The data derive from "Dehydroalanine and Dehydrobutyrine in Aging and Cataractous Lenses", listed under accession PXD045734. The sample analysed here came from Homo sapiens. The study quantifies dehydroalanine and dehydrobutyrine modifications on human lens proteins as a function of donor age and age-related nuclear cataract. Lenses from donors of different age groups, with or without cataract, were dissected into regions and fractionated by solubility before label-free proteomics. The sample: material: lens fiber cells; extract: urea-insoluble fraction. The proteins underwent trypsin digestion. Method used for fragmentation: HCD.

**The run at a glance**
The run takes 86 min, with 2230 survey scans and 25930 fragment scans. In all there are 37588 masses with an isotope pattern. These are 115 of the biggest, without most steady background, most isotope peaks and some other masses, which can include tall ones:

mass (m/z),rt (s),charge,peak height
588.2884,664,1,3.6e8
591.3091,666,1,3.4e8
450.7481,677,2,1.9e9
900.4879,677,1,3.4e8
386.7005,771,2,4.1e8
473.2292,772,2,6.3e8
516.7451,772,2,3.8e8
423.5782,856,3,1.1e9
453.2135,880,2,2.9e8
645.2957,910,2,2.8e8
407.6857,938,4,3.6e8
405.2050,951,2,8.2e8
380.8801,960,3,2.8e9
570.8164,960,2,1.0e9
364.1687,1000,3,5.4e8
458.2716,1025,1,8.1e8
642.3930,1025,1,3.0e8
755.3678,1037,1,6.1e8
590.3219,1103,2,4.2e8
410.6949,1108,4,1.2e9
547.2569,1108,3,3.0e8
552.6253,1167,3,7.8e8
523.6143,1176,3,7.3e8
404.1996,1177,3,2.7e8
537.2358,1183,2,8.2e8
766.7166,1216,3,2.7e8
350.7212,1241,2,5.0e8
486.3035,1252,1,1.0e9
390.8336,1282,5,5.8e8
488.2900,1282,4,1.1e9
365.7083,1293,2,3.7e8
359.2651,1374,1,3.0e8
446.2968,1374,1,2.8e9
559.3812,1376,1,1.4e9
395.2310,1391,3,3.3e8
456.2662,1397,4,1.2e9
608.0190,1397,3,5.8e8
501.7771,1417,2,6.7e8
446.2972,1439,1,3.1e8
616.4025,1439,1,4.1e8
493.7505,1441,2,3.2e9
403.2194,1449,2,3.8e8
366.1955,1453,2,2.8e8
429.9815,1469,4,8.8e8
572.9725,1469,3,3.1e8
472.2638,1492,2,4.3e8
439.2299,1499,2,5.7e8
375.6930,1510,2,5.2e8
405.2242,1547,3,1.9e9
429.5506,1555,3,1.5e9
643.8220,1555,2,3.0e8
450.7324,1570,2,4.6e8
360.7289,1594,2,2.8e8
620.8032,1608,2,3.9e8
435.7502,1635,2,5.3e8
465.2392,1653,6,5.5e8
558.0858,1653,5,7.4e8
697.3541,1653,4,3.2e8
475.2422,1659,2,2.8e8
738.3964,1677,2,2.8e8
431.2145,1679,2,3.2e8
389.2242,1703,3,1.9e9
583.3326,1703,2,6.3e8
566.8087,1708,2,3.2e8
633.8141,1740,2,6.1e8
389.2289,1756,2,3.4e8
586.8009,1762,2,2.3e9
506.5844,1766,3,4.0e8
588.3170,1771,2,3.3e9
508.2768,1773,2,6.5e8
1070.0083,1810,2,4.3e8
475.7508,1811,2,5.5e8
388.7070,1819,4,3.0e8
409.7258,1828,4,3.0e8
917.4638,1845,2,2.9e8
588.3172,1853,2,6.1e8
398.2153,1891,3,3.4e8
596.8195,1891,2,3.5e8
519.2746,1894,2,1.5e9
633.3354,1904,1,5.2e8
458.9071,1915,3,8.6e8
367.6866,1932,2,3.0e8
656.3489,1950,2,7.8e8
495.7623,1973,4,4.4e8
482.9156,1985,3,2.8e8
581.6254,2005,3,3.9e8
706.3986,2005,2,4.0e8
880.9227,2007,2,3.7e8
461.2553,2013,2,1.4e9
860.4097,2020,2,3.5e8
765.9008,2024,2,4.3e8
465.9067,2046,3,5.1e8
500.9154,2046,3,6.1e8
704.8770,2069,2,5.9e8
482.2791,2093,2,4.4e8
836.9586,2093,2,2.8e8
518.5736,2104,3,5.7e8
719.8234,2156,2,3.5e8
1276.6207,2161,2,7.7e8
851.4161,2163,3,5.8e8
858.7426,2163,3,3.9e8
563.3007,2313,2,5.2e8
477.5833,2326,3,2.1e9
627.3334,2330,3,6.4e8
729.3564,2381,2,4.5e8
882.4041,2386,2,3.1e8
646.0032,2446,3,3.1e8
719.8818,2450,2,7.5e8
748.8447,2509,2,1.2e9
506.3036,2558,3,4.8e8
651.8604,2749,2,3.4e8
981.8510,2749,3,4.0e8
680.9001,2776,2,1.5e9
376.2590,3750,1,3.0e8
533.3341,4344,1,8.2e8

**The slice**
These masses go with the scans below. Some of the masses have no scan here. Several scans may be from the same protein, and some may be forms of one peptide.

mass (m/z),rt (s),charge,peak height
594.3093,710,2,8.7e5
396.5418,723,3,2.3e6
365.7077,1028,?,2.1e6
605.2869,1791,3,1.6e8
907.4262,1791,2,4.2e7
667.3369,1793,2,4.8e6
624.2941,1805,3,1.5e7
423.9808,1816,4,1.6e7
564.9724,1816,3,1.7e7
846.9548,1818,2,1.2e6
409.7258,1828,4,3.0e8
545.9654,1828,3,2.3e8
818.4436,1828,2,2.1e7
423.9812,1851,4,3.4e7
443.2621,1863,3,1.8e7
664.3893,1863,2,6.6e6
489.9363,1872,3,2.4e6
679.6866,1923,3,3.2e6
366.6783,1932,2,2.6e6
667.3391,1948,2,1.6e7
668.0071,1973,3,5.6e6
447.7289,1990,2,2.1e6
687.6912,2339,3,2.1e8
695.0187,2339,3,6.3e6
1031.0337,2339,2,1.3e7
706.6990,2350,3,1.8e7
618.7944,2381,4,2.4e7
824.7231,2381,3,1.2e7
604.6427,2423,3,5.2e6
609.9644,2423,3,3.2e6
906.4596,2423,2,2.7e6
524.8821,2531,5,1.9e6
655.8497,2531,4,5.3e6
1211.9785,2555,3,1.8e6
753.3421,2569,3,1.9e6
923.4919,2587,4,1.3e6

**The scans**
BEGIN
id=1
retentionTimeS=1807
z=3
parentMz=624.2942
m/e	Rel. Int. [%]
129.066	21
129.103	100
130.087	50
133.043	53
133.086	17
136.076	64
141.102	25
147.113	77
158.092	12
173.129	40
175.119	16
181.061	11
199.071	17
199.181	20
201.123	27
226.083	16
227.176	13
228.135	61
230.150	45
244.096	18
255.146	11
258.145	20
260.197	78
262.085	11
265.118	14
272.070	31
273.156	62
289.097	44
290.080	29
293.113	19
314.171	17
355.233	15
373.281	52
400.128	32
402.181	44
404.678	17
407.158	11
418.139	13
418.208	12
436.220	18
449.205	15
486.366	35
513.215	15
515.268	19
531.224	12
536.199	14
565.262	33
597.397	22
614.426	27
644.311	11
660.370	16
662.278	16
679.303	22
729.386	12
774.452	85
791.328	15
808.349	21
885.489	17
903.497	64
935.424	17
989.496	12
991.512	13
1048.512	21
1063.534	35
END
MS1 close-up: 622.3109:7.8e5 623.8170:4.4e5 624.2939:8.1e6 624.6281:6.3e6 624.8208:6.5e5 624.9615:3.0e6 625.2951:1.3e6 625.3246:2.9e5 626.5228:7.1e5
Interpreted peaks: 147.113 [y1+ +K], 260.197 [y2+ +L], 373.281 [y3+ +L], 486.366 [y4+ +L], 614.426 [y5+ +Q], 774.452 [y6+ +C(+57.02)], 903.497 [y7+ +E], 1063.534 [y8+ +C(+57.02)], 273.156 [b2+ +(+57.02)-SK], 436.220 [b3+ +Y], 565.262 [b4+ +E], 679.303 [b5+ +N], 808.349 [b6+ +E], 404.678 [b6++], 129.103 [y1-H2O+], 130.087 [y1-NH3+], 597.397 [y5-NH3+], 885.489 [y7-H2O+], 255.146 [b2-H2O+], 418.208 [b3-H2O+], 662.278 [b5-NH3+], 791.328 [b6-NH3+], 199.181 [int(LL-CO)], 227.176 [int(LL)], 262.085 [int(EC(+57.02)-CO)], 265.118 [int(YE-CO)], 272.070 [int(EC(+57.02)-H2O)], 289.097 [int(C(+57.02)Q)], 290.080 [int(EC(+57.02))], 293.113 [int(YE)], 355.233 [int(QLL)], 400.128 [int(EC(+57.02)Q-H2O)], 402.181 [int(C(+57.02)QL)], 407.158 [int(YEN)], 418.139 [int(EC(+57.02)Q)], 515.268 [int(C(+57.02)QLL)], 531.224 [int(EC(+57.02)QL)], 536.199 [int(YENE)], 133.043 [Imm-C(cam)], 136.076 [Imm-Y]
Likeliest peptide: (+57.02)-SKYENEC(+57.02)EC(+57.02)QLLLK, more likely than not or SK(+57.02)YENEC(+57.02)EC(+57.02)QLLLK, less likely
From: Filensin (BFSP1, Q12934), if the peptide is right

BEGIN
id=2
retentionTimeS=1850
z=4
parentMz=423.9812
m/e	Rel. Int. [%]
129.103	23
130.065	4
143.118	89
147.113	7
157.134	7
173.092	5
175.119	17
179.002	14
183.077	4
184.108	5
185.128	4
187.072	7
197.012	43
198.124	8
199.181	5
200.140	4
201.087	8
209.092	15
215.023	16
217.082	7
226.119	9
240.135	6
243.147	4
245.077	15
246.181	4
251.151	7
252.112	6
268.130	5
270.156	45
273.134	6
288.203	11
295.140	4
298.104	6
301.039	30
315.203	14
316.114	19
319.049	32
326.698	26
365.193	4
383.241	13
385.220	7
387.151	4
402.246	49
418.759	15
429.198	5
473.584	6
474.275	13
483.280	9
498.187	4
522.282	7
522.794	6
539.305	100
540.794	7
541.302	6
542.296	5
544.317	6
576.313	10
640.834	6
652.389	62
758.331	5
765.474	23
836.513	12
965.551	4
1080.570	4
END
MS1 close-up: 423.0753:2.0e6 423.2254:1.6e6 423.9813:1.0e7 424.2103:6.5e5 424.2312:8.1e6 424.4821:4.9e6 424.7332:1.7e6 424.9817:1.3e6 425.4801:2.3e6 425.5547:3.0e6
Interpreted peaks: 175.119 [y1+ +R], 288.203 [y2+ +L], 402.246 [y3+ +N], 539.305 [y4+ +H], 270.156 [y4++], 652.389 [y5+ +L], 326.698 [y5++], 765.474 [y6+ +L], 383.241 [y6++], 836.513 [y7+ +A], 418.759 [y7++], 965.551 [y8+ +E], 483.280 [y8++], 540.794 [y9++ +D], 576.313 [y10++ +A], 640.834 [y11++ +E], 542.296 [b4+], 385.220 [y3-NH3+], 522.282 [y4-NH3+], 474.275 [y8-H2O++], 268.130 [b2-NH3+], 198.124 [b3-H2O++], 143.118 [a1+], 157.134 [int(AL-CO)], 173.092 [int(EA-CO)], 183.077 [int(EA-H2O)], 185.128 [int(AL)], 187.072 [int(AD)], 201.087 [int(EA)], 217.082 [int(DE-CO)], 243.147 [int(NK)], 245.077 [int(DE)], 251.151 [int(LH)], 252.112 [int(HN)], 298.104 [int(EAD-H2O)], 316.114 [int(EAD)], 365.193 [int(LHN)], 387.151 [int(ADEA)], 429.198 [int(DEAL)]
Likeliest peptide: (+57.02)-LNKEADEALLHNLR, about even
From: Filensin (BFSP1, Q12934), if the peptide is right

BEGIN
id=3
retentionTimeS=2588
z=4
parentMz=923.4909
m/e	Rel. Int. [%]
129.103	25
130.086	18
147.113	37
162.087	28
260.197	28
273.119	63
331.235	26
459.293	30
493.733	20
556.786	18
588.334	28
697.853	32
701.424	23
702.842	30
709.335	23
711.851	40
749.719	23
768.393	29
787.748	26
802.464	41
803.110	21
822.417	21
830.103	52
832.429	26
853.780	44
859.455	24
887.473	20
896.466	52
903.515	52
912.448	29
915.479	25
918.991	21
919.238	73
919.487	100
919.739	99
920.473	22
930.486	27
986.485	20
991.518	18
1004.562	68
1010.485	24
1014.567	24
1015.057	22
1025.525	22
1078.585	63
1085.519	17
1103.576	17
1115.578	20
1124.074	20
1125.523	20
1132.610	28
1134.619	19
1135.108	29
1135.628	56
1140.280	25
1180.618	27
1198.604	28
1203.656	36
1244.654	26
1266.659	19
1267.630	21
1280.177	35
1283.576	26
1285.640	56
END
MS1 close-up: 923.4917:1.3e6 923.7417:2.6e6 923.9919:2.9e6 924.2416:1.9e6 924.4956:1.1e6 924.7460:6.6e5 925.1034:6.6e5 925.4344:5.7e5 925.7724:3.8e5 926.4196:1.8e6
Interpreted peaks: nothing assigned
Likeliest peptide: unassigned

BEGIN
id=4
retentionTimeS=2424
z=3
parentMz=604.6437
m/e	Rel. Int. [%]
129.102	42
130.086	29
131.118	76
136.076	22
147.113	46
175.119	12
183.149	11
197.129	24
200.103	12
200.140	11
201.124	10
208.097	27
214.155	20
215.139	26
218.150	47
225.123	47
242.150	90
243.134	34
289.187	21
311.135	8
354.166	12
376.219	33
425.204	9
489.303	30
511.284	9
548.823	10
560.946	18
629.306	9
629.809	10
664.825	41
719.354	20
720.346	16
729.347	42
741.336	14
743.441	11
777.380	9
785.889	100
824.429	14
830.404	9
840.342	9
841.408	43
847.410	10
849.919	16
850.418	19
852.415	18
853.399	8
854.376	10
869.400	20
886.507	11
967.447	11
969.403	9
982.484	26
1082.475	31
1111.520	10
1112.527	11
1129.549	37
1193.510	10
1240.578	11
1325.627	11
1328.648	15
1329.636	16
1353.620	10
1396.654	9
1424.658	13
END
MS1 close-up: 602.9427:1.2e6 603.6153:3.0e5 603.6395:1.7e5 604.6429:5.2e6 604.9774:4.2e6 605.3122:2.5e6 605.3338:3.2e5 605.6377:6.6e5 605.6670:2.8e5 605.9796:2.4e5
Interpreted peaks: 147.113 [y1+ +K], 218.150 [y2+ +A], 289.187 [y3+ +A], 376.219 [y4+ +S], 489.303 [y5+ +I], 741.336 [y7+ +DD(+21.98)], 869.400 [y8+ +Q], 982.484 [y9+ +L], 1129.549 [y10+ +F], 629.306 [y11++ +Q], 1328.648 [y12+ +A], 664.825 [y12++], 729.347 [y13++ +E], 785.889 [y14++ +L], 849.919 [y15++ +Q], 242.150 [b2+ +LQ], 129.102 [y1-H2O+], 130.086 [y1-NH3+], 200.140 [y2-H2O+], 201.124 [y2-NH3+], 1112.527 [y10-NH3+], 1240.578 [y11-NH3+], 720.346 [y13-H2O++], 777.380 [y14-NH3++], 841.408 [y15-NH3++], 225.123 [b2-NH3+], 214.155 [a2+], 200.103 [int(AQ)], 215.139 [int(LE-CO)], 243.134 [int(LE)], 629.809 [y11++ M+1], 850.418 [y15++ M+1]
Likeliest peptide: LQLEAQFLQDDISAAK and a sodium ion in place of a proton (+21.982 Da), position not fixed by the fragments, highly likely
From: Filensin (BFSP1, Q12934)

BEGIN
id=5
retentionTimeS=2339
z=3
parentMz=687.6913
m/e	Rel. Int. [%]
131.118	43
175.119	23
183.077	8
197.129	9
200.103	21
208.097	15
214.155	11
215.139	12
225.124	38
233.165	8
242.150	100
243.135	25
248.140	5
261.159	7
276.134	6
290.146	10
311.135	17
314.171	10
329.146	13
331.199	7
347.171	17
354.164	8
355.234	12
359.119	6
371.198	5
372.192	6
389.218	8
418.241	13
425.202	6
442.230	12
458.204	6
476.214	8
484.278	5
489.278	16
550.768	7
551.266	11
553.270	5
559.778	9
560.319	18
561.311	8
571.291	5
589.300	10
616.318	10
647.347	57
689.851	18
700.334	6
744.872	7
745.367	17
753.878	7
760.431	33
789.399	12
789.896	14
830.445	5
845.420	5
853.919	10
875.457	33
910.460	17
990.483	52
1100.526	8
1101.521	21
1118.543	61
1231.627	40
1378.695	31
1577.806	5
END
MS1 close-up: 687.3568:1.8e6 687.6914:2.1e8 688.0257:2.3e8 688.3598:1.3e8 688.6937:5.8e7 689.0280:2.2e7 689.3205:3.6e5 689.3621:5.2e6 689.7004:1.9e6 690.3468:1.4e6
Relative to scan 4, the neutral mass is about 249.14 Da heavier. The peaks in common include that scan's b2+. Shifted by that mass, divided by the ion's charge: scan 4's y7+ to 990.483 (y9+ here), y8+ to 1118.543 (y10+ here), y9+ to 1231.627 (y11+ here), y10+ to 1378.695 (y12+ here), y11++ to 753.878 (y13++ here).
Interpreted peaks: 175.119 [y1+ +R], 290.146 [y2+ +D], 418.241 [y3+ +K], 489.278 [y4+ +A], 560.319 [y5+ +A], 647.347 [y6+ +S], 760.431 [y7+ +I], 875.457 [y8+ +D], 990.483 [y9+ +D], 1118.543 [y10+ +Q], 559.778 [y10++], 1231.627 [y11+ +L], 616.318 [y11++], 1378.695 [y12+ +F], 689.851 [y12++], 753.878 [y13++ +Q], 789.399 [y14++ +A], 853.919 [y15++ +E], 910.460 [y16++ +L], 242.150 [b2+ +LQ], 355.234 [b3+ +L], 484.278 [b4+ +E], 830.445 [b7+ +AQF], 1100.526 [y10-H2O+], 1101.521 [y10-NH3+], 550.768 [y10-H2O++], 551.266 [y10-NH3++], 744.872 [y13-H2O++], 745.367 [y13-NH3++], 225.124 [b2-NH3+], 214.155 [a2+], 200.103 [int(AQ)], 215.139 [int(LE-CO)], 233.165 [int(FL-CO)], 243.135 [int(LE)], 248.140 [int(QF-CO)], 261.159 [int(FL)], 276.134 [int(QF)], 311.135 [int(EAQ-H2O)], 314.171 [int(LEA)], 329.146 [int(EAQ)], 347.171 [int(AQF)], 359.119 [int(QDD)], 389.218 [int(QFL)], 442.230 [int(QLEA)], 476.214 [int(EAQF)], 789.896 [y14++ M+1]
Likeliest peptide: LQLEAQFLQDDISAAKDR, almost certain
From: Filensin (BFSP1, Q12934)

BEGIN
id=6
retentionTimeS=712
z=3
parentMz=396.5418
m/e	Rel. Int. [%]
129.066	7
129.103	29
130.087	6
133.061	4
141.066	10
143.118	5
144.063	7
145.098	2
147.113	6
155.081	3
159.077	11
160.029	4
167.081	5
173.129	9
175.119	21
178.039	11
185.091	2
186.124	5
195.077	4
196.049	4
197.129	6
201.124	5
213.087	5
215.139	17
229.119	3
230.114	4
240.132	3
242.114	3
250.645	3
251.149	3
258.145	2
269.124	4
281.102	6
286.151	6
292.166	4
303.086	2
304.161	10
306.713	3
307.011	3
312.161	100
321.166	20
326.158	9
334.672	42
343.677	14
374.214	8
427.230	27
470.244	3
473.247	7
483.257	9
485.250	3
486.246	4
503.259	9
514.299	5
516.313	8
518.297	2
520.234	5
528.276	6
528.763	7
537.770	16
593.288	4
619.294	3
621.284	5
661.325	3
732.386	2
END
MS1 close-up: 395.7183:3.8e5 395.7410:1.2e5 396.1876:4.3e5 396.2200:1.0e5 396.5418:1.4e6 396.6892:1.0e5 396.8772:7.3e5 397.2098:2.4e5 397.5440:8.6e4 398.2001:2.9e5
Interpreted peaks: 175.119 [y1+ +R], 374.214 [y3+ +AQ], 503.259 [y4+ +E], 661.325 [y6+ +GT], 473.247 [y8++ +RQ], 537.770 [y9++ +E], 286.151 [y2-NH3+], 485.250 [y4-H2O+], 528.763 [y9-H2O++], 334.672 [b6-NH3++], 215.139 [a2+]
Likeliest peptide: LERQGTEAQR, almost certain
From: Filensin (BFSP1, Q12934)

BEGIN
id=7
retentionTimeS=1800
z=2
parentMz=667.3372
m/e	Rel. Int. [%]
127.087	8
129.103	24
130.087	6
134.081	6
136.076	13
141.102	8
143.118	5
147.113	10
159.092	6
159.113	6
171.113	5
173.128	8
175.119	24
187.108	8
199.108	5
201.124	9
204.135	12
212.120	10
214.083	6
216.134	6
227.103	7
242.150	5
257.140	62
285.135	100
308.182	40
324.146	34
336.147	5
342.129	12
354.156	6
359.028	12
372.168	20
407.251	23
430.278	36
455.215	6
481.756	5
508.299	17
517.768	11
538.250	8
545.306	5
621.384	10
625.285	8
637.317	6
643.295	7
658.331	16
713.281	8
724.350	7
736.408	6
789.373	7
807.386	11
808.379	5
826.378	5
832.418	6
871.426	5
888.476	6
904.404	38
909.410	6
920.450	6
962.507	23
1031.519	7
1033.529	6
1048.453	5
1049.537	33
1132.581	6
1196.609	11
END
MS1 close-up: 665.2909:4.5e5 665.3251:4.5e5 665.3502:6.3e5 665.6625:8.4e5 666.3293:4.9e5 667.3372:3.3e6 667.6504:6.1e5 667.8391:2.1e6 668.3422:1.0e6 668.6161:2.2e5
Interpreted peaks: nothing assigned
Likeliest peptide: not identified

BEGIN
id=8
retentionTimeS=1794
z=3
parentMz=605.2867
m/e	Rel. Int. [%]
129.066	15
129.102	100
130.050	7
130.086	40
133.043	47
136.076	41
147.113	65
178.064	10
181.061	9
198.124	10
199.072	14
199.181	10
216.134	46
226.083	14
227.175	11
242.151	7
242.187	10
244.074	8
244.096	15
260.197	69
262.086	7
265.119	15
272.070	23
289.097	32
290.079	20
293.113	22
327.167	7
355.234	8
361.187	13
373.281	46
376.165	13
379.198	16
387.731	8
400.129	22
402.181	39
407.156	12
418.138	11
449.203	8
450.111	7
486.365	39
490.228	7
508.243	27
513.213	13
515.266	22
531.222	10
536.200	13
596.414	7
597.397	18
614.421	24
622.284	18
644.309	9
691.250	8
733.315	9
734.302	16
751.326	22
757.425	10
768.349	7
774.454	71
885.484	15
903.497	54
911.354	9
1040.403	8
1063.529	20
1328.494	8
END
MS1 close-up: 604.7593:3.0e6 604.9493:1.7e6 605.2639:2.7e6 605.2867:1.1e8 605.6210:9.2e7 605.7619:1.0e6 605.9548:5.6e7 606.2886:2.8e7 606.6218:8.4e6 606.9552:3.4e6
Interpreted peaks: 147.113 [y1+ +K], 260.197 [y2+ +L], 373.281 [y3+ +L], 486.365 [y4+ +L], 614.421 [y5+ +Q], 774.454 [y6+ +C(+57.02)], 387.731 [y6++], 903.497 [y7+ +E], 1063.529 [y8+ +C(+57.02)], 216.134 [b2+ +SK], 379.198 [b3+ +Y], 508.243 [b4+ +E], 622.284 [b5+ +N], 751.326 [b6+ +E], 376.165 [b6++], 911.354 [b7+ +C(+57.02)], 1040.403 [b8+ +E], 1328.494 [b10+ +C(+57.02)Q], 129.102 [y1-H2O+], 130.086 [y1-NH3+], 242.187 [y2-H2O+], 597.397 [y5-NH3+], 757.425 [y6-NH3+], 885.484 [y7-H2O+], 198.124 [b2-H2O+], 361.187 [b3-H2O+], 490.228 [b4-H2O+], 733.315 [b6-H2O+], 734.302 [b6-NH3+], 199.181 [int(LL-CO)], 227.175 [int(LL)], 242.151 [int(QL)], 262.086 [int(EC(+57.02)-CO)], 265.119 [int(YE-CO)], 272.070 [int(EC(+57.02)-H2O)], 289.097 [int(C(+57.02)Q)], 290.079 [int(EC(+57.02))], 293.113 [int(YE)], 355.234 [int(QLL)], 400.129 [int(EC(+57.02)Q-H2O)], 402.181 [int(C(+57.02)QL)], 407.156 [int(YEN)], 418.138 [int(EC(+57.02)Q)], 450.111 [int(C(+57.02)EC(+57.02))], 515.266 [int(C(+57.02)QLL)], 531.222 [int(EC(+57.02)QL)], 536.200 [int(YENE)], 133.043 [Imm-C(cam)], 136.076 [Imm-Y]
Likeliest peptide: SKYENEC(+57.02)EC(+57.02)QLLLK, almost certain
From: Filensin (BFSP1, Q12934)

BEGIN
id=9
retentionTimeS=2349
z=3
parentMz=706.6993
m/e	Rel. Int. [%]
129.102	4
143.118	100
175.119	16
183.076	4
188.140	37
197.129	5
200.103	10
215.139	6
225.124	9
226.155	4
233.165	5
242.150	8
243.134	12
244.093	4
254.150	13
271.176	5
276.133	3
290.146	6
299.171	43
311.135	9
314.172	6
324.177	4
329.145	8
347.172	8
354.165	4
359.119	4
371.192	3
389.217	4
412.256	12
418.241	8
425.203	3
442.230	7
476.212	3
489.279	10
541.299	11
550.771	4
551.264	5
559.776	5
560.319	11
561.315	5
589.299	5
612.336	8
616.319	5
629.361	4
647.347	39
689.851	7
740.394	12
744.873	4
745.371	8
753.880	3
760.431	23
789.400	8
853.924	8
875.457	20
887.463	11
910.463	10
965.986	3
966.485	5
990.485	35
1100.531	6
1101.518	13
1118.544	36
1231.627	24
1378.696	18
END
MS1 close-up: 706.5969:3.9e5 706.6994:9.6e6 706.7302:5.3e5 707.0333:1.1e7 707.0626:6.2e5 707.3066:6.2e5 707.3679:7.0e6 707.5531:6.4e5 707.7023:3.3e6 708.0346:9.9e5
Relative to scan 5, the neutral mass is about 57.02 Da heavier. Shared peaks include that scan's y11+, y11++, y12+, y12++, y13++, y14++, y15++ and y16++. Moved by the same mass: scan 5's b2+ to 299.171, b3+ to 412.256, b4+ to 541.299, b7+ to 887.463.
Interpreted peaks: 175.119 [y1+ +R], 290.146 [y2+ +D], 418.241 [y3+ +K], 489.279 [y4+ +A], 560.319 [y5+ +A], 647.347 [y6+ +S], 324.177 [y6++], 760.431 [y7+ +I], 875.457 [y8+ +D], 990.485 [y9+ +D], 1118.544 [y10+ +Q], 559.776 [y10++], 1231.627 [y11+ +L], 616.319 [y11++], 1378.696 [y12+ +F], 689.851 [y12++], 753.880 [y13++ +Q], 789.400 [y14++ +A], 853.924 [y15++ +E], 910.463 [y16++ +L], 299.171 [b2+ +(+57.02)-LQ], 412.256 [b3+ +L], 541.299 [b4+ +E], 612.336 [b5+ +A], 740.394 [b6+ +Q], 887.463 [b7+ +F], 1100.531 [y10-H2O+], 1101.518 [y10-NH3+], 550.771 [y10-H2O++], 551.264 [y10-NH3++], 744.873 [y13-H2O++], 745.371 [y13-NH3++], 965.986 [y17-NH3++], 143.118 [a1+], 271.176 [a2+], 200.103 [int(AQ)], 215.139 [int(LE-CO)], 225.124 [int(LE-H2O)], 242.150 [int(QL)], 243.134 [int(LE)], 244.093 [int(QD)], 276.133 [int(QF)], 311.135 [int(EAQ-H2O)], 314.172 [int(LEA)], 329.145 [int(EAQ)], 347.172 [int(AQF)], 359.119 [int(QDD)], 371.192 [int(QLE)], 389.217 [int(QFL)], 442.230 [int(QLEA)], 476.212 [int(EAQF)], 966.485 [y17-NH3++ M+1]
Likeliest peptide: (+57.02)-LQLEAQFLQDDISAAKDR, more likely than not
From: Filensin (BFSP1, Q12934), if the peptide is right

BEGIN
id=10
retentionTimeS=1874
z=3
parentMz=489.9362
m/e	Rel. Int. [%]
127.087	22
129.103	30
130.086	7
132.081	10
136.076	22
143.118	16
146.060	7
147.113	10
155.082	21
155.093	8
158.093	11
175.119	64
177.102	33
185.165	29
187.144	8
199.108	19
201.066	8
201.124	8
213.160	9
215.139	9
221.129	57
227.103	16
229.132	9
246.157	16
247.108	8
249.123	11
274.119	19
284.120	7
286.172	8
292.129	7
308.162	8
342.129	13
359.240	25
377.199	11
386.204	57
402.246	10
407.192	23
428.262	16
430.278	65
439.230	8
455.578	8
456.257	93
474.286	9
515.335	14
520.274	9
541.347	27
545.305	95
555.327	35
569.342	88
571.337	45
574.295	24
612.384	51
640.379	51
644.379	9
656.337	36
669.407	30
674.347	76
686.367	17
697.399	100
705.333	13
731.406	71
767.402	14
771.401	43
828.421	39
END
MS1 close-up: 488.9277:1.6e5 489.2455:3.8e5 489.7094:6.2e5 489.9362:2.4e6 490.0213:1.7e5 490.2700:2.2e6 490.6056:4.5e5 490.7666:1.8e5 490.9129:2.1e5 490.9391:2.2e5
Interpreted peaks: 175.119 [y1+ +R], 246.157 [y2+ +A], 359.240 [y3+ +L], 430.278 [y4+ +A], 545.305 [y5+ +D], 674.347 [y6+ +E], 771.401 [y7+ +P], 386.204 [y7++], 828.421 [y8+ +G], 456.257 [b4+], 569.342 [b5+ +L], 640.379 [b6+ +A], 697.399 [b7+ +G], 158.093 [y1-NH3+], 229.132 [y2-NH3+], 377.199 [y7-H2O++], 127.087 [b2-NH3++], 439.230 [b4-NH3+], 428.262 [a4+], 541.347 [a5+], 612.384 [a6+], 669.407 [a7+], 155.082 [int(GP)], 199.108 [int(PE-CO)], 227.103 [int(PE)], 342.129 [int(PED)]
Likeliest peptide: RLGELAGPEDALAR, almost certain
From: Filensin (BFSP1, Q12934)

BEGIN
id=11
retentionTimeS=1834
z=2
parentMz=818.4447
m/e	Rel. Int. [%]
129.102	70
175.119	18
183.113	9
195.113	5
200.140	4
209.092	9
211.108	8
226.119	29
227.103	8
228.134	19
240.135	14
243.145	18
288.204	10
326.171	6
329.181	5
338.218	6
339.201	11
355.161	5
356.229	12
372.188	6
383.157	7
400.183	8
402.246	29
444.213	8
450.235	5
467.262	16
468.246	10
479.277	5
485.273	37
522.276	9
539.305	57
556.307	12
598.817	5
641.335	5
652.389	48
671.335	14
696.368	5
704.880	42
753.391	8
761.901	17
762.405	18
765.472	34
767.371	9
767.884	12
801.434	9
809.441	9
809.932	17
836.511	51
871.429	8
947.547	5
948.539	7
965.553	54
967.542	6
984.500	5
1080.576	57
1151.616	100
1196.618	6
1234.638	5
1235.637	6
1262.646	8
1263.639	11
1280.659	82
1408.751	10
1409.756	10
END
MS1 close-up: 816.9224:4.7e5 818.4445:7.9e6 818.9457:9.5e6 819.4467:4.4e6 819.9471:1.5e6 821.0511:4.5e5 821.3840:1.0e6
Interpreted peaks: 175.119 [y1+ +R], 288.204 [y2+ +L], 402.246 [y3+ +N], 539.305 [y4+ +H], 652.389 [y5+ +L], 765.472 [y6+ +L], 836.511 [y7+ +A], 965.553 [y8+ +E], 1080.576 [y9+ +D], 1151.616 [y10+ +A], 1280.659 [y11+ +E], 1408.751 [y12+ +K], 704.880 [y12++], 761.901 [y13++ +N], 228.134 [b2+ +LN], 356.229 [b3+ +K], 485.273 [b4+ +E], 556.307 [b5+ +A], 671.335 [b6+ +D], 984.500 [b9+ +EAL], 1234.638 [b11+ +LH], 522.276 [y4-NH3+], 947.547 [y8-H2O+], 1262.646 [y11-H2O+], 1263.639 [y11-NH3+], 696.368 [y12-NH3++], 753.391 [y13-NH3++], 211.108 [b2-NH3+], 338.218 [b3-H2O+], 339.201 [b3-NH3+], 467.262 [b4-H2O+], 468.246 [b4-NH3+], 200.140 [a2+], 809.441 [precursor-H2O++], 809.932 [precursor-NH3++], 243.145 [int(NK)], 329.181 [int(KEA)], 372.188 [int(NKE)], 762.405 [y13++ M+1], 1235.637 [b11+ M+1], 1409.756 [y12+ M+1]
Likeliest peptide: LNKEADEALLHNLR, almost certain
From: Filensin (BFSP1, Q12934)

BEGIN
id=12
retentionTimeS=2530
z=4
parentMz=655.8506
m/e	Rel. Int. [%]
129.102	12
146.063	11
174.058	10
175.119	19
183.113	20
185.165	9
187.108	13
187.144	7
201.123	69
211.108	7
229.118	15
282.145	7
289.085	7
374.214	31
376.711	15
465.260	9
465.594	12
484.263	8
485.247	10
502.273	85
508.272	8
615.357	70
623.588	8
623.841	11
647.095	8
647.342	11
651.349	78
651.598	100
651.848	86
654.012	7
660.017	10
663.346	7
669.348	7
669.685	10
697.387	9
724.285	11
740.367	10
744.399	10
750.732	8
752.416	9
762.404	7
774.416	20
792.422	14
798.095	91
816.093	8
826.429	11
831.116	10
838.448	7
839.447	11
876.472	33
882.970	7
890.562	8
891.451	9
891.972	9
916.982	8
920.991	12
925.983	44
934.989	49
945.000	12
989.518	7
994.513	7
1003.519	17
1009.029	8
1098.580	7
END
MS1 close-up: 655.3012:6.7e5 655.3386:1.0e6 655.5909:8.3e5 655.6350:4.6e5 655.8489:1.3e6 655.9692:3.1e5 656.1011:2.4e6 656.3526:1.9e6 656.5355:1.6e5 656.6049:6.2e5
Interpreted peaks: 175.119 [y1+ +R], 374.214 [y3+ +AQ], 502.273 [y4+ +Q], 615.357 [y5+ +L], 752.416 [y6+ +H], 376.711 [y6++], 839.447 [y7+ +S], 697.387 [y12++], 465.260 [y12+++], 508.272 [y13+++ +E], 826.429 [y14++ +E], 882.970 [y15++ +L], 750.732 [y19+++], 774.416 [y20+++ +A], 798.095 [y21+++ +A], 831.116 [y22+++ +V], 623.588 [y22++++], 229.118 [b2+ +EV], 1098.580 [b10+], 934.989 [b17++], 1003.519 [b18++ +H], 669.348 [b18+++], 816.093 [b22+++], 484.263 [y4-H2O+], 485.247 [y4-NH3+], 211.108 [b2-H2O+], 282.145 [b3-H2O+], 838.448 [b8-H2O+], 925.983 [b17-H2O++], 994.513 [b18-H2O++], 201.123 [a2+], 651.349 [precursor-H2O++++], 651.598 [precursor-NH3++++], 465.594 [y12+++ M+1], 623.841 [y22++++ M+1], 651.848 [precursor-NH3++++ M+1], 669.685 [b18+++ M+1]
Likeliest peptide: EVAALRSQ(+0.98)LEEGREVLSHLQAQR, highly likely
From: Filensin (BFSP1, Q12934)

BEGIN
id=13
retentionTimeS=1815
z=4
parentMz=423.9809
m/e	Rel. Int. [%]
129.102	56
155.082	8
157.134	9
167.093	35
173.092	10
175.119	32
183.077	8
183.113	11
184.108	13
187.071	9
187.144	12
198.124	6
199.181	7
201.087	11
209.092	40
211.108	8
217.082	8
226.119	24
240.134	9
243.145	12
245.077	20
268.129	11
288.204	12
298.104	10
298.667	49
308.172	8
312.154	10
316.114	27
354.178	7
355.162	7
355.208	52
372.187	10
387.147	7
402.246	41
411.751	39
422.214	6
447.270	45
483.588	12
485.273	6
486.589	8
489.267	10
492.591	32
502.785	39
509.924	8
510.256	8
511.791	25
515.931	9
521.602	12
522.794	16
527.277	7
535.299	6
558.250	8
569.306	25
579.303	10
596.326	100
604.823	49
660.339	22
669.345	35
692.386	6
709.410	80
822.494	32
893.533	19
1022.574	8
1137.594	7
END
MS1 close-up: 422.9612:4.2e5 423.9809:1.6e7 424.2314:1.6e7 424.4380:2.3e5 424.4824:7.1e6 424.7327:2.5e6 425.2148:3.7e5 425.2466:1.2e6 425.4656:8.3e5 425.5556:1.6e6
Against scan 11, the neutral mass is about 57.02 Da heavier. Recurring here: scan 11's b4+, y1+, y2+ and y3+. Moved by the same mass: scan 11's y4+ to 596.326, y5+ to 709.410, y6+ to 822.494, y7+ to 893.533, y8+ to 1022.574.
Interpreted peaks: 175.119 [y1+ +R], 288.204 [y2+ +L], 402.246 [y3+ +N], 596.326 [y4+ +H(+57.02)], 298.667 [y4++], 709.410 [y5+ +L], 355.208 [y5++], 822.494 [y6+ +L], 411.751 [y6++], 893.533 [y7+ +A], 447.270 [y7++], 1022.574 [y8+ +E], 511.791 [y8++], 1137.594 [y9+ +D], 569.306 [y9++], 604.823 [y10++ +A], 669.345 [y11++ +E], 489.267 [y12+++ +K], 527.277 [y13+++ +N], 485.273 [b4+], 579.303 [y4-NH3+], 692.386 [y5-NH3+], 502.785 [y8-H2O++], 660.339 [y11-H2O++], 211.108 [b2-NH3+], 173.092 [int(EA-CO)], 183.077 [int(EA-H2O)], 187.071 [int(AD)], 201.087 [int(EA)], 217.082 [int(DE-CO)], 243.145 [int(NK)], 245.077 [int(DE)], 298.104 [int(EAD-H2O)], 308.172 [int(LH(+57.02))], 316.114 [int(EAD)], 354.178 [int(NKE-H2O)], 372.187 [int(NKE)], 422.214 [int(LH(+57.02)N)], 535.299 [int(LLH(+57.02)N)]
Likeliest peptide: LNKEADEALLH(+57.02)NLR, highly likely
From: Filensin (BFSP1, Q12934)

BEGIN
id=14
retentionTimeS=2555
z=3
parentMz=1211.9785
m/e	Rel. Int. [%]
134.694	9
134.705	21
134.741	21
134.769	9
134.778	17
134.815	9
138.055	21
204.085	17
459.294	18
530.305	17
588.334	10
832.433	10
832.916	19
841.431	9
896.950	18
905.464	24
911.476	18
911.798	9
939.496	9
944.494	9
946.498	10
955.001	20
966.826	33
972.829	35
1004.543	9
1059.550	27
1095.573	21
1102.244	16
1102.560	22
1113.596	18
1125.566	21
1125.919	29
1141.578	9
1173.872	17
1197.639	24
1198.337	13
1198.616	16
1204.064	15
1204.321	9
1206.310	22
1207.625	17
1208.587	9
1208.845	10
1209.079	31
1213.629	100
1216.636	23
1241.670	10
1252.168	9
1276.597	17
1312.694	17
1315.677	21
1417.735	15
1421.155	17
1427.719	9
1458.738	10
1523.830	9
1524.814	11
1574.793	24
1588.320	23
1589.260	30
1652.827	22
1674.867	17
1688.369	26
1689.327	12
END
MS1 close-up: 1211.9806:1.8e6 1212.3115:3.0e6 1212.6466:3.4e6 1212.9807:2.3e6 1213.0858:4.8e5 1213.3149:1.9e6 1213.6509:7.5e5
Interpreted peaks: 459.294 [y4+], 588.334 [y5+ +E], 1004.543 [y9+], 1141.578 [b10+], 1095.573 [b19++], 1315.677 [b23++], 1523.830 [b27++], 1588.320 [b28++ +E], 1207.625 [b21-NH3++], 1458.738 [b26-NH3++], 1206.310 [precursor-NH3+++]
Likeliest peptide: SQLEEGREVLSHLQAQRVELQAQTTTLEQAIK, about even
From: Filensin (BFSP1, Q12934), if the peptide is right

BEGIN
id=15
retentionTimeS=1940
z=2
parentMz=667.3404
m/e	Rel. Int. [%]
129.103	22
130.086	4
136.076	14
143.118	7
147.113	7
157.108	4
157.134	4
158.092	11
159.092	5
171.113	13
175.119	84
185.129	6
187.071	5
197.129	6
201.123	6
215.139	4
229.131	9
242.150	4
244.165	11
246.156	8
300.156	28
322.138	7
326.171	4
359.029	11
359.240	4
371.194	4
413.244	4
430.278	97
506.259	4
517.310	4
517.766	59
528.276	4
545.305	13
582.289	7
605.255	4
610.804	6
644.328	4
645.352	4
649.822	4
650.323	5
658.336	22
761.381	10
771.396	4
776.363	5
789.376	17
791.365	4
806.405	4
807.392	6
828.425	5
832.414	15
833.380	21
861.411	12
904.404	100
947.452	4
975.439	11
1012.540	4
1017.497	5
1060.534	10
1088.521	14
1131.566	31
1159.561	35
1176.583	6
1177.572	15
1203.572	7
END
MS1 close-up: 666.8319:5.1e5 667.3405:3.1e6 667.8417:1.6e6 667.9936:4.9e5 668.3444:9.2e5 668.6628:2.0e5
Compared with scan 10, the neutral mass is about 134.12 Da lighter. Shared peaks include that scan's y1+, y2+, y3+, y4+, y5+, y7+ and y8+. Shifted by that mass: that scan's b4+ to 322.138 (b3+ here), b6+ to 506.259 (b5+ here).
Interpreted peaks: 175.119 [y1+ +R], 246.156 [y2+ +A], 359.240 [y3+ +L], 430.278 [y4+ +A], 545.305 [y5+ +D], 771.396 [y7+ +PE], 828.425 [y8+ +G], 1012.540 [y10+ +LA], 582.289 [y11++ +E(+21.98)], 610.804 [y12++ +G], 171.113 [b2+ +LG], 322.138 [b3+ +E(+21.98)], 506.259 [b5+ +LA], 789.376 [b8+ +GPE], 904.404 [b9+ +D], 975.439 [b10+ +A], 1088.521 [b11+ +L], 1159.561 [b12+ +A], 157.108 [y1-H2O+], 158.092 [y1-NH3+], 229.131 [y2-NH3+], 528.276 [y5-NH3+], 1203.572 [y12-NH3+], 143.118 [a2+], 761.381 [a8+], 1060.534 [a11+], 1131.566 [a12+], 658.336 [precursor-H2O++], 157.134 [int(LA-CO)], 185.129 [int(LA)], 187.071 [int(DA)], 242.150 [int(LAG)], 300.156 [int(DAL)], 371.194 [int(DALA)]
Likeliest peptide: LGELAGPEDALAR and a sodium ion in place of a proton (+21.982 Da), position not fixed by the fragments, highly likely
From: Filensin (BFSP1, Q12934)

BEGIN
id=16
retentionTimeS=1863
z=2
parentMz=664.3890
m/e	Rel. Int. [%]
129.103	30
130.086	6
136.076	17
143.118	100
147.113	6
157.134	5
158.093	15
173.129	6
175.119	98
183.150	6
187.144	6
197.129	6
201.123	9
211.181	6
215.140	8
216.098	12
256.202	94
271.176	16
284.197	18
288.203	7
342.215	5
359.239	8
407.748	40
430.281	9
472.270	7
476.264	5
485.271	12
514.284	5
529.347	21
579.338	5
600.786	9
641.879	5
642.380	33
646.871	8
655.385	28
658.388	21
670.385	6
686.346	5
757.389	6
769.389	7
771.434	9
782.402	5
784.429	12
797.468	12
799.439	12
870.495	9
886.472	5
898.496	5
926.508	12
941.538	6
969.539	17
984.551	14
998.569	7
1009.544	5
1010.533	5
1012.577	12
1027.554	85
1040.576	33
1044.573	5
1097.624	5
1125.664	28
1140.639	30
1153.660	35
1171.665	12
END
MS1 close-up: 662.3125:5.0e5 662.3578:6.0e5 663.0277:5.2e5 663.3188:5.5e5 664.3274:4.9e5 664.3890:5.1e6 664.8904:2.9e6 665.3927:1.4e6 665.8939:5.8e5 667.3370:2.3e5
Interpreted peaks: 175.119 [y1+ +R], 288.203 [y2+ +L], 359.239 [y3+ +A], 430.281 [y4+ +A], 529.347 [y5+ +V], 658.388 [y6+ +E], 407.748 [y7++ +R], 472.270 [y8++ +E], 1044.573 [y9+ +T], 579.338 [y10++ +L], 284.197 [b2+ +(+57.02)-LL], 514.284 [b4+ +TE], 670.385 [b5+ +R], 799.439 [b6+ +E], 898.496 [b7+ +V], 969.539 [b8+ +A], 485.271 [b8++], 1040.576 [b9+ +A], 1153.660 [b10+ +L], 158.093 [y1-NH3+], 271.176 [y2-NH3+], 342.215 [y3-NH3+], 797.468 [y7-NH3+], 926.508 [y8-NH3+], 1027.554 [y9-NH3+], 1140.639 [y10-NH3+], 782.402 [b6-NH3+], 476.264 [b8-H2O++], 143.118 [a1+], 256.202 [a2+], 771.434 [a6+], 941.538 [a8+], 1012.577 [a9+], 1125.664 [a10+], 655.385 [precursor-H2O++], 187.144 [int(LT-CO)], 197.129 [int(LT-H2O)], 215.140 [int(LT)]
Likeliest peptide: (+57.02)-LLTEREVAALR, highly likely
From: Filensin (BFSP1, Q12934)

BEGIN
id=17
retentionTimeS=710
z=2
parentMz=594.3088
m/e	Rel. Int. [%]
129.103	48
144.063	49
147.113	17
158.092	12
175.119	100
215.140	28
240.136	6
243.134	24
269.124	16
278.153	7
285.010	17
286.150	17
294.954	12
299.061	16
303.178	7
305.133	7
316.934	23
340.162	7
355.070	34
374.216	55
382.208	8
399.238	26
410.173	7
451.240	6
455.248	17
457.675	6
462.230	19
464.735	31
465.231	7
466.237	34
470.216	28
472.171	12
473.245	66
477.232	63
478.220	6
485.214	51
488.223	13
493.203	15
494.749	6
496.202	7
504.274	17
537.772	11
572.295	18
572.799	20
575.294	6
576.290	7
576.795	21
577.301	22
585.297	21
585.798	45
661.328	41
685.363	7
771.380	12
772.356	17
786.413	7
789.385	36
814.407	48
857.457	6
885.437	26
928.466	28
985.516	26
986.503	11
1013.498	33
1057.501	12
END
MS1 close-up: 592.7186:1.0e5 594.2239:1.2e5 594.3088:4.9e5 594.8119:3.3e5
The same neutral mass as scan 6, in a different charge state and at about the same time. The peaks in common include that scan's y1+, y3+, y6+, y8++ and y9++.
Interpreted peaks: 175.119 [y1+ +R], 303.178 [y2+ +Q], 374.216 [y3+ +A], 661.328 [y6+ +GTE], 789.385 [y7+ +Q], 473.245 [y8++ +R], 537.772 [y9++ +E], 243.134 [b2+ +LE], 399.238 [b3+ +R], 685.363 [b6+ +QGT], 814.407 [b7+ +E], 885.437 [b8+ +A], 1013.498 [b9+ +Q], 158.092 [y1-NH3+], 286.150 [y2-NH3+], 771.380 [y7-H2O+], 772.356 [y7-NH3+], 928.466 [y8-NH3+], 464.735 [y8-NH3++], 1057.501 [y9-NH3+], 382.208 [b3-NH3+], 215.140 [a2+], 786.413 [a7+], 585.798 [precursor-NH3++]
Likeliest peptide: LERQGTEAQR, almost certain
From: Filensin (BFSP1, Q12934)

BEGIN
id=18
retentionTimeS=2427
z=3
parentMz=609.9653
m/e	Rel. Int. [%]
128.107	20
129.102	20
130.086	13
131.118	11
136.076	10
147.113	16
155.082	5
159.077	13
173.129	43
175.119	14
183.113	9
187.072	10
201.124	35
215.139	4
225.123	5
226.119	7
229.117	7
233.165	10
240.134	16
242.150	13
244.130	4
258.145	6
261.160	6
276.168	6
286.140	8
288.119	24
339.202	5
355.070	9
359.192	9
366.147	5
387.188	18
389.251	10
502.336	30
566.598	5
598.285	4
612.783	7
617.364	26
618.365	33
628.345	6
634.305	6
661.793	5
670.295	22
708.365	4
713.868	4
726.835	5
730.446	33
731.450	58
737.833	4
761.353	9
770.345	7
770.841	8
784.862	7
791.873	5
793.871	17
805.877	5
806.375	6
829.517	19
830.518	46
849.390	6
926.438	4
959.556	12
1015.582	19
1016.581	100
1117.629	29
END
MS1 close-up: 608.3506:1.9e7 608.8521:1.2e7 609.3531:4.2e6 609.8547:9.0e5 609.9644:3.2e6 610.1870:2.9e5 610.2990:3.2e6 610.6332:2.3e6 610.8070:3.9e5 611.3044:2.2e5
Interpreted peaks: 147.113 [y1+ +K], 793.871 [y14++], 242.150 [b2+ +LQ], 129.102 [y1-H2O+], 130.086 [y1-NH3+], 201.124 [y2-NH3+], 359.192 [y4-NH3+], 784.862 [y14-H2O++], 849.390 [y15-NH3++], 225.123 [b2-NH3+]
Likeliest peptide: LQLEAQFLQDDISAAK and a calcium ion in place of two protons (+37.947 Da), position not fixed by the fragments, about even
From: Filensin (BFSP1, Q12934), if the peptide is right

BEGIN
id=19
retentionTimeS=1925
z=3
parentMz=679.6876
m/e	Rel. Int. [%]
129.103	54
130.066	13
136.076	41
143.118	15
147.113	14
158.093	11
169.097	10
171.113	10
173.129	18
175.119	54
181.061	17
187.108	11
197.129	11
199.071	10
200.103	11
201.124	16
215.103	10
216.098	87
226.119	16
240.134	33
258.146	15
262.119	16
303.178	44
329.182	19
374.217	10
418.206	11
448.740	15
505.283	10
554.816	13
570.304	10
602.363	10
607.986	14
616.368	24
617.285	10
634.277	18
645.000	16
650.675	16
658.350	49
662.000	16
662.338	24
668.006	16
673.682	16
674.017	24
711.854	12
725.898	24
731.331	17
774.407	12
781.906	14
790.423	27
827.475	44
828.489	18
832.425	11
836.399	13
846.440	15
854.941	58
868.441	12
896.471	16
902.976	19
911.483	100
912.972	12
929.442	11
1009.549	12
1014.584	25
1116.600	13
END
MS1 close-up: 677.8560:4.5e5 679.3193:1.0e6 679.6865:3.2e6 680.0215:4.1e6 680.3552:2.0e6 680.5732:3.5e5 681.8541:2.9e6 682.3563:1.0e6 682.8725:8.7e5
Compared with scan 12, this peptide measures about 583.33 Da lighter. Shared peaks include that scan's y1+ and y3+. Moved by the same mass, divided by the ion's charge: scan 12's b18++ to 711.854 (b12++ here).
Interpreted peaks: 175.119 [y1+ +R], 303.178 [y2+ +Q], 374.217 [y3+ +A], 896.471 [y7+], 448.740 [y7++], 1009.549 [y8+ +L], 505.283 [y8++], 554.816 [y9++ +V], 725.898 [y12++ +GRE], 790.423 [y13++ +E], 854.941 [y14++ +E], 911.483 [y15++ +L], 650.675 [y16+++ +Q], 216.098 [b2+ +SQ], 329.182 [b3+ +L], 929.442 [b8+], 711.854 [b12++], 832.425 [b14++ +LQ], 158.093 [y1-NH3+], 781.906 [y13-NH3++], 902.976 [y15-NH3++], 199.071 [b2-NH3+], 673.682 [precursor-H2O+++], 674.017 [precursor-NH3+++], 173.129 [int(LS-CO)], 200.103 [int(QA)], 201.124 [int(LS)]
Likeliest peptide: SQLEEGREVLSH(+57.02)LQAQR, more likely than not
From: Filensin (BFSP1, Q12934), if the peptide is right

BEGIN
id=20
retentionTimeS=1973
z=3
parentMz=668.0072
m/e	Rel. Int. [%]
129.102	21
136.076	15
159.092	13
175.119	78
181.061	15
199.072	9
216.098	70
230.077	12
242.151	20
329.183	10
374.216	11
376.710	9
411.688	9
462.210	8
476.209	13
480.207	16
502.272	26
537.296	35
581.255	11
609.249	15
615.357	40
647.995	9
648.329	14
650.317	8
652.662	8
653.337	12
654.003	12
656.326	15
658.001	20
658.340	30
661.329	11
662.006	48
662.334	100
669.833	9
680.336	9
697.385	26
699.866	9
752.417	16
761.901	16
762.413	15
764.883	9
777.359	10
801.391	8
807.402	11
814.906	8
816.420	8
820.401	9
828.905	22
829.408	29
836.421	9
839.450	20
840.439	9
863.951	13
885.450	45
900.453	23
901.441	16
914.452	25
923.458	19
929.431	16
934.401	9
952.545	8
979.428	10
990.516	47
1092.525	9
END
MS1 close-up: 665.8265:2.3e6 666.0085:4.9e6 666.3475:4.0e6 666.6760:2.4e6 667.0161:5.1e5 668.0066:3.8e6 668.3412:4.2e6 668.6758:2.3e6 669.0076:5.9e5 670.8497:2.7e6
Against scan 12, this peptide measures about 618.37 Da lighter. Shared peaks include that scan's y1+, y3+, y4+, y5+, y6+, y6++, y7+ and y12++. Shifted by that mass: that scan's b10+ to 480.207 (b4+ here).
Interpreted peaks: 175.119 [y1+ +R], 374.216 [y3+ +AQ], 502.272 [y4+ +Q], 615.357 [y5+ +L], 752.417 [y6+ +H], 376.710 [y6++], 839.450 [y7+ +S], 952.545 [y8+ +L], 697.385 [y12++], 761.901 [y13++ +E], 216.098 [b2+ +SQ], 329.183 [b3+ +L], 480.207 [b4+ +E(+21.98)], 609.249 [b5+ +E], 411.688 [b7++ +GR], 476.209 [b8++ +E], 814.906 [b14++], 914.452 [b16++ +AQ], 828.905 [y14-NH3++], 885.450 [y15-NH3++], 199.072 [b2-NH3+], 934.401 [b8-NH3+], 581.255 [a5+], 662.006 [precursor-H2O+++], 662.334 [precursor-NH3+++], 242.151 [int(QL)], 829.408 [y14-NH3++ M+1]
Likeliest peptide: SQLEEGREVLSHLQAQR with a sodium ion in place of a proton (+21.982 Da); the site is not settled, highly likely
From: Filensin (BFSP1, Q12934)

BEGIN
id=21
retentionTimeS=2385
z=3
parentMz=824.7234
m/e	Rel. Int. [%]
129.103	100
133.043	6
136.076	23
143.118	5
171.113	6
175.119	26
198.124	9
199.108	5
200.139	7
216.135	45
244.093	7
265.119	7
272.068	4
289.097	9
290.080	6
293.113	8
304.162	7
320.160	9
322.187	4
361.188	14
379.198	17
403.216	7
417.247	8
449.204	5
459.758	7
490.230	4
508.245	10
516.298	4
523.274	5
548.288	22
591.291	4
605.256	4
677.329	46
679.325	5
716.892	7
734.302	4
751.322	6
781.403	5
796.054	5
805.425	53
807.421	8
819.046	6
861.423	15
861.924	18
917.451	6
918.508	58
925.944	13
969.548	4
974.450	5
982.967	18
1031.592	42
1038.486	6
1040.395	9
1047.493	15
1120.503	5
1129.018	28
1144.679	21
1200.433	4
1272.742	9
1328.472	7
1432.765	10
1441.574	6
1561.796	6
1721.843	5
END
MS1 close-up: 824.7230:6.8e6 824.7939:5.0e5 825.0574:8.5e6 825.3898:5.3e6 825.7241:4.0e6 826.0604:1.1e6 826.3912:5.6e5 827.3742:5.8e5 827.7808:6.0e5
Relative to scan 8, the neutral mass is about 658.31 Da heavier. The peaks in common include scan 8's b2+, b3+, b4+, b6+ and b8+. Moved by the same mass: scan 8's y1+ to 805.425 (y6+ here), y2+ to 918.508 (y7+ here), y3+ to 1031.592 (y8+ here), y4+ to 1144.679 (y9+ here), y5+ to 1272.742 (y10+ here).
Interpreted peaks: 175.119 [y1+ +R], 304.162 [y2+ +E], 417.247 [y3+ +L], 548.288 [y4+ +M], 677.329 [y5+ +E], 805.425 [y6+ +K], 403.216 [y6++], 918.508 [y7+ +L], 459.758 [y7++], 1031.592 [y8+ +L], 516.298 [y8++], 1144.679 [y9+ +L], 1272.742 [y10+ +Q], 1432.765 [y11+ +C(+57.02)], 716.892 [y11++], 1561.796 [y12+ +E], 781.403 [y12++], 1721.843 [y13+ +C(+57.02)], 861.423 [y13++], 925.944 [y14++ +E], 982.967 [y15++ +N], 1047.493 [y16++ +E], 1129.018 [y17++ +Y], 216.135 [b2+ +SK], 379.198 [b3+ +Y], 508.245 [b4+ +E], 751.322 [b6+ +NE], 1040.395 [b8+ +C(+57.02)E], 1200.433 [b9+ +C(+57.02)], 1441.574 [b11+ +QL], 974.450 [y15-NH3++], 1038.486 [y16-H2O++], 1120.503 [y17-NH3++], 198.124 [b2-H2O+], 199.108 [b2-NH3+], 361.188 [b3-H2O+], 490.230 [b4-H2O+], 605.256 [b5-NH3+], 734.302 [b6-NH3+], 819.046 [precursor-NH3+++], 244.093 [int(EN)], 265.119 [int(YE-CO)], 289.097 [int(C(+57.02)Q)], 290.080 [int(EC(+57.02))], 293.113 [int(YE)], 133.043 [Imm-C(cam)], 136.076 [Imm-Y], 861.924 [y13++ M+1]
Likeliest peptide: SKYENEC(+57.02)EC(+57.02)QLLLKEMLER, almost certain
From: Filensin (BFSP1, Q12934)

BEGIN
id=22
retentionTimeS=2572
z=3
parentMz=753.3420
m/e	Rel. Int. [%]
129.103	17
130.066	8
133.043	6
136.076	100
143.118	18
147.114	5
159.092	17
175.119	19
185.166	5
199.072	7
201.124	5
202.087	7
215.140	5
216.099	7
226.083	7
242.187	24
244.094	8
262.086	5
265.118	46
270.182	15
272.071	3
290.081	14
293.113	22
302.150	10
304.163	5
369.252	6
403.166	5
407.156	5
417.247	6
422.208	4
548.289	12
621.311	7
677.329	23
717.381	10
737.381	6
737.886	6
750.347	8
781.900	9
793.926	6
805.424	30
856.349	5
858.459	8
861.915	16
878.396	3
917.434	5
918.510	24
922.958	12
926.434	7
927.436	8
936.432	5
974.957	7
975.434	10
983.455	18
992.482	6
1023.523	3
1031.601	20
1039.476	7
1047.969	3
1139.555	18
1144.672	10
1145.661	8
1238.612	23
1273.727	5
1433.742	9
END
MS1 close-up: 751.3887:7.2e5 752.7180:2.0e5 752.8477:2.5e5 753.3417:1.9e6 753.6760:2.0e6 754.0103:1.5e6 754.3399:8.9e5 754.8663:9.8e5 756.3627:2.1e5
Against scan 21, this peptide measures about 214.14 Da lighter. Recurring here: scan 21's y2+, y3+, y4+, y5+, y6+, y7+, y8+ and y9+.
Interpreted peaks: 175.119 [y1+ +R], 304.163 [y2+ +E], 417.247 [y3+ +L], 548.289 [y4+ +M], 677.329 [y5+ +E], 805.424 [y6+ +K], 918.510 [y7+ +L], 1031.601 [y8+ +L], 1144.672 [y9+ +L], 1273.727 [y10+ +Q(+0.98)], 1433.742 [y11+ +C(+57.02)], 717.381 [y11++], 781.900 [y12++ +E], 861.915 [y13++ +C(+57.02)], 926.434 [y14++ +E], 983.455 [y15++ +N], 1047.969 [y16++ +E], 293.113 [b2+ +YE], 407.156 [b3+ +N], 917.434 [y14-H2O++], 974.957 [y15-NH3++], 1039.476 [y16-NH3++], 265.118 [a2+], 216.099 [int(EN-CO)], 226.083 [int(EN-H2O)], 242.187 [int(LK)], 244.094 [int(EN)], 262.086 [int(EC(+57.02)-CO)], 272.071 [int(EC(+57.02)-H2O)], 290.081 [int(EC(+57.02))], 403.166 [int(C(+57.02)Q(+0.98)L)], 133.043 [Imm-C(cam)], 136.076 [Imm-Y]
Likeliest peptide: YENEC(+57.02)EC(+57.02)Q(+0.98)LLLKEMLER, highly likely
From: Filensin (BFSP1, Q12934)

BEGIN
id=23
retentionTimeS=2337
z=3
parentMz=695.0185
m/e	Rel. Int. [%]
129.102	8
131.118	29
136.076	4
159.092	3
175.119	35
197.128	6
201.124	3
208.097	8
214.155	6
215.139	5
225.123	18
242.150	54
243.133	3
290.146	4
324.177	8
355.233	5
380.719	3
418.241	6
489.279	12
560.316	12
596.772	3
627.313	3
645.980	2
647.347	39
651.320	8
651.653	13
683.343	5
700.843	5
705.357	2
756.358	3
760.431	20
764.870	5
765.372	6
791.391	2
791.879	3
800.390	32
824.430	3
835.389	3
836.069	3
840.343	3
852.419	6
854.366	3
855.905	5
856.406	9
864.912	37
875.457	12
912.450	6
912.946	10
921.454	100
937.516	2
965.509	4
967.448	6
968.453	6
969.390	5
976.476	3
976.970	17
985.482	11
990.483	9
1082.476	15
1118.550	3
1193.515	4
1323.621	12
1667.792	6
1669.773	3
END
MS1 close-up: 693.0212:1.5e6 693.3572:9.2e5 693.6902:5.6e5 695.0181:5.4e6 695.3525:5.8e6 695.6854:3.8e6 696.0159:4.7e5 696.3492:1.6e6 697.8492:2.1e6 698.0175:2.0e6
Interpreted peaks: nothing assigned
Likeliest peptide: unidentified

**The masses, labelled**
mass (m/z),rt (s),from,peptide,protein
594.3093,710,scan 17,LERQGTEAQR,BFSP1
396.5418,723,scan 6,LERQGTEAQR,BFSP1
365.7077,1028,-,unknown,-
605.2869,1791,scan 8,SKYENEC(+57.02)EC(+57.02)QLLLK,BFSP1
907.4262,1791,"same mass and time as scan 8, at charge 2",SKYENEC(+57.02)EC(+57.02)QLLLK,BFSP1
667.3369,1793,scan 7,unknown,-
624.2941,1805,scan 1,(+57.02)-SKYENEC(+57.02)EC(+57.02)QLLLK (uncertain),"BFSP1, if the peptide is right"
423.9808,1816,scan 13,LNKEADEALLH(+57.02)NLR,BFSP1
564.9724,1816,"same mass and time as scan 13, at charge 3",LNKEADEALLH(+57.02)NLR,BFSP1
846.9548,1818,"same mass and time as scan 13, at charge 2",LNKEADEALLH(+57.02)NLR,BFSP1
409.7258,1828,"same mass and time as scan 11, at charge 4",LNKEADEALLHNLR,BFSP1
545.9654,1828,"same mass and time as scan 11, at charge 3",LNKEADEALLHNLR,BFSP1
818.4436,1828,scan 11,LNKEADEALLHNLR,BFSP1
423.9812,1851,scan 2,(+57.02)-LNKEADEALLHNLR (uncertain),"BFSP1, if the peptide is right"
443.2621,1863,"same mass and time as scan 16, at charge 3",(+57.02)-LLTEREVAALR,BFSP1
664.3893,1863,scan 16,(+57.02)-LLTEREVAALR,BFSP1
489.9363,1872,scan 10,RLGELAGPEDALAR,BFSP1
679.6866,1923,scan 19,SQLEEGREVLSH(+57.02)LQAQR (uncertain),"BFSP1, if the peptide is right"
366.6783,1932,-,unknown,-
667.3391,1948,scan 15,LGELAGPEDALAR with a sodium ion in place of a proton (+21.982 Da); the site is not settled,BFSP1
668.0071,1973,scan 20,SQLEEGREVLSHLQAQR + a sodium ion in place of a proton (+21.982 Da) (site open),BFSP1
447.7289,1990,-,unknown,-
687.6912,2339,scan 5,LQLEAQFLQDDISAAKDR,BFSP1
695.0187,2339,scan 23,unknown,-
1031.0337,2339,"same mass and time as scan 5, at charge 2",LQLEAQFLQDDISAAKDR,BFSP1
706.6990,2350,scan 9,(+57.02)-LQLEAQFLQDDISAAKDR (uncertain),"BFSP1, if the peptide is right"
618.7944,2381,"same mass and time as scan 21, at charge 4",SKYENEC(+57.02)EC(+57.02)QLLLKEMLER,BFSP1
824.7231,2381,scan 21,SKYENEC(+57.02)EC(+57.02)QLLLKEMLER,BFSP1
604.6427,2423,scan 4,LQLEAQFLQDDISAAK with a sodium ion in place of a proton (+21.982 Da) (unlocalised),BFSP1
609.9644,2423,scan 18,LQLEAQFLQDDISAAK with a calcium ion in place of two protons (+37.947 Da); the site is not settled (only a guess),"BFSP1, if the peptide is right"
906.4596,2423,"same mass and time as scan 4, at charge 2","LQLEAQFLQDDISAAK, carrying a sodium ion in place of a proton (+21.982 Da) at an undetermined site",BFSP1
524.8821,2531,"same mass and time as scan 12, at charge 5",EVAALRSQ(+0.98)LEEGREVLSHLQAQR,BFSP1
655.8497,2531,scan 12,EVAALRSQ(+0.98)LEEGREVLSHLQAQR,BFSP1
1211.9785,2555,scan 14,SQLEEGREVLSHLQAQRVELQAQTTTLEQAIK (uncertain),"BFSP1, if the peptide is right"
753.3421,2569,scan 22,YENEC(+57.02)EC(+57.02)Q(+0.98)LLLKEMLER,BFSP1
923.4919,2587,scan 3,unknown,-

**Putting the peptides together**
- Scans 4, 5, 6, 8, 10, 11, 12, 13, 15, 16, 17, 20, 21 and 22: 12 peptides of Filensin (BFSP1, Q12934). These scans cover residues 77-90, 109-118, 125-175 and 212-239 of its 665 residues. Scans 1, 2, 9, 14, 18 and 19 may belong here too.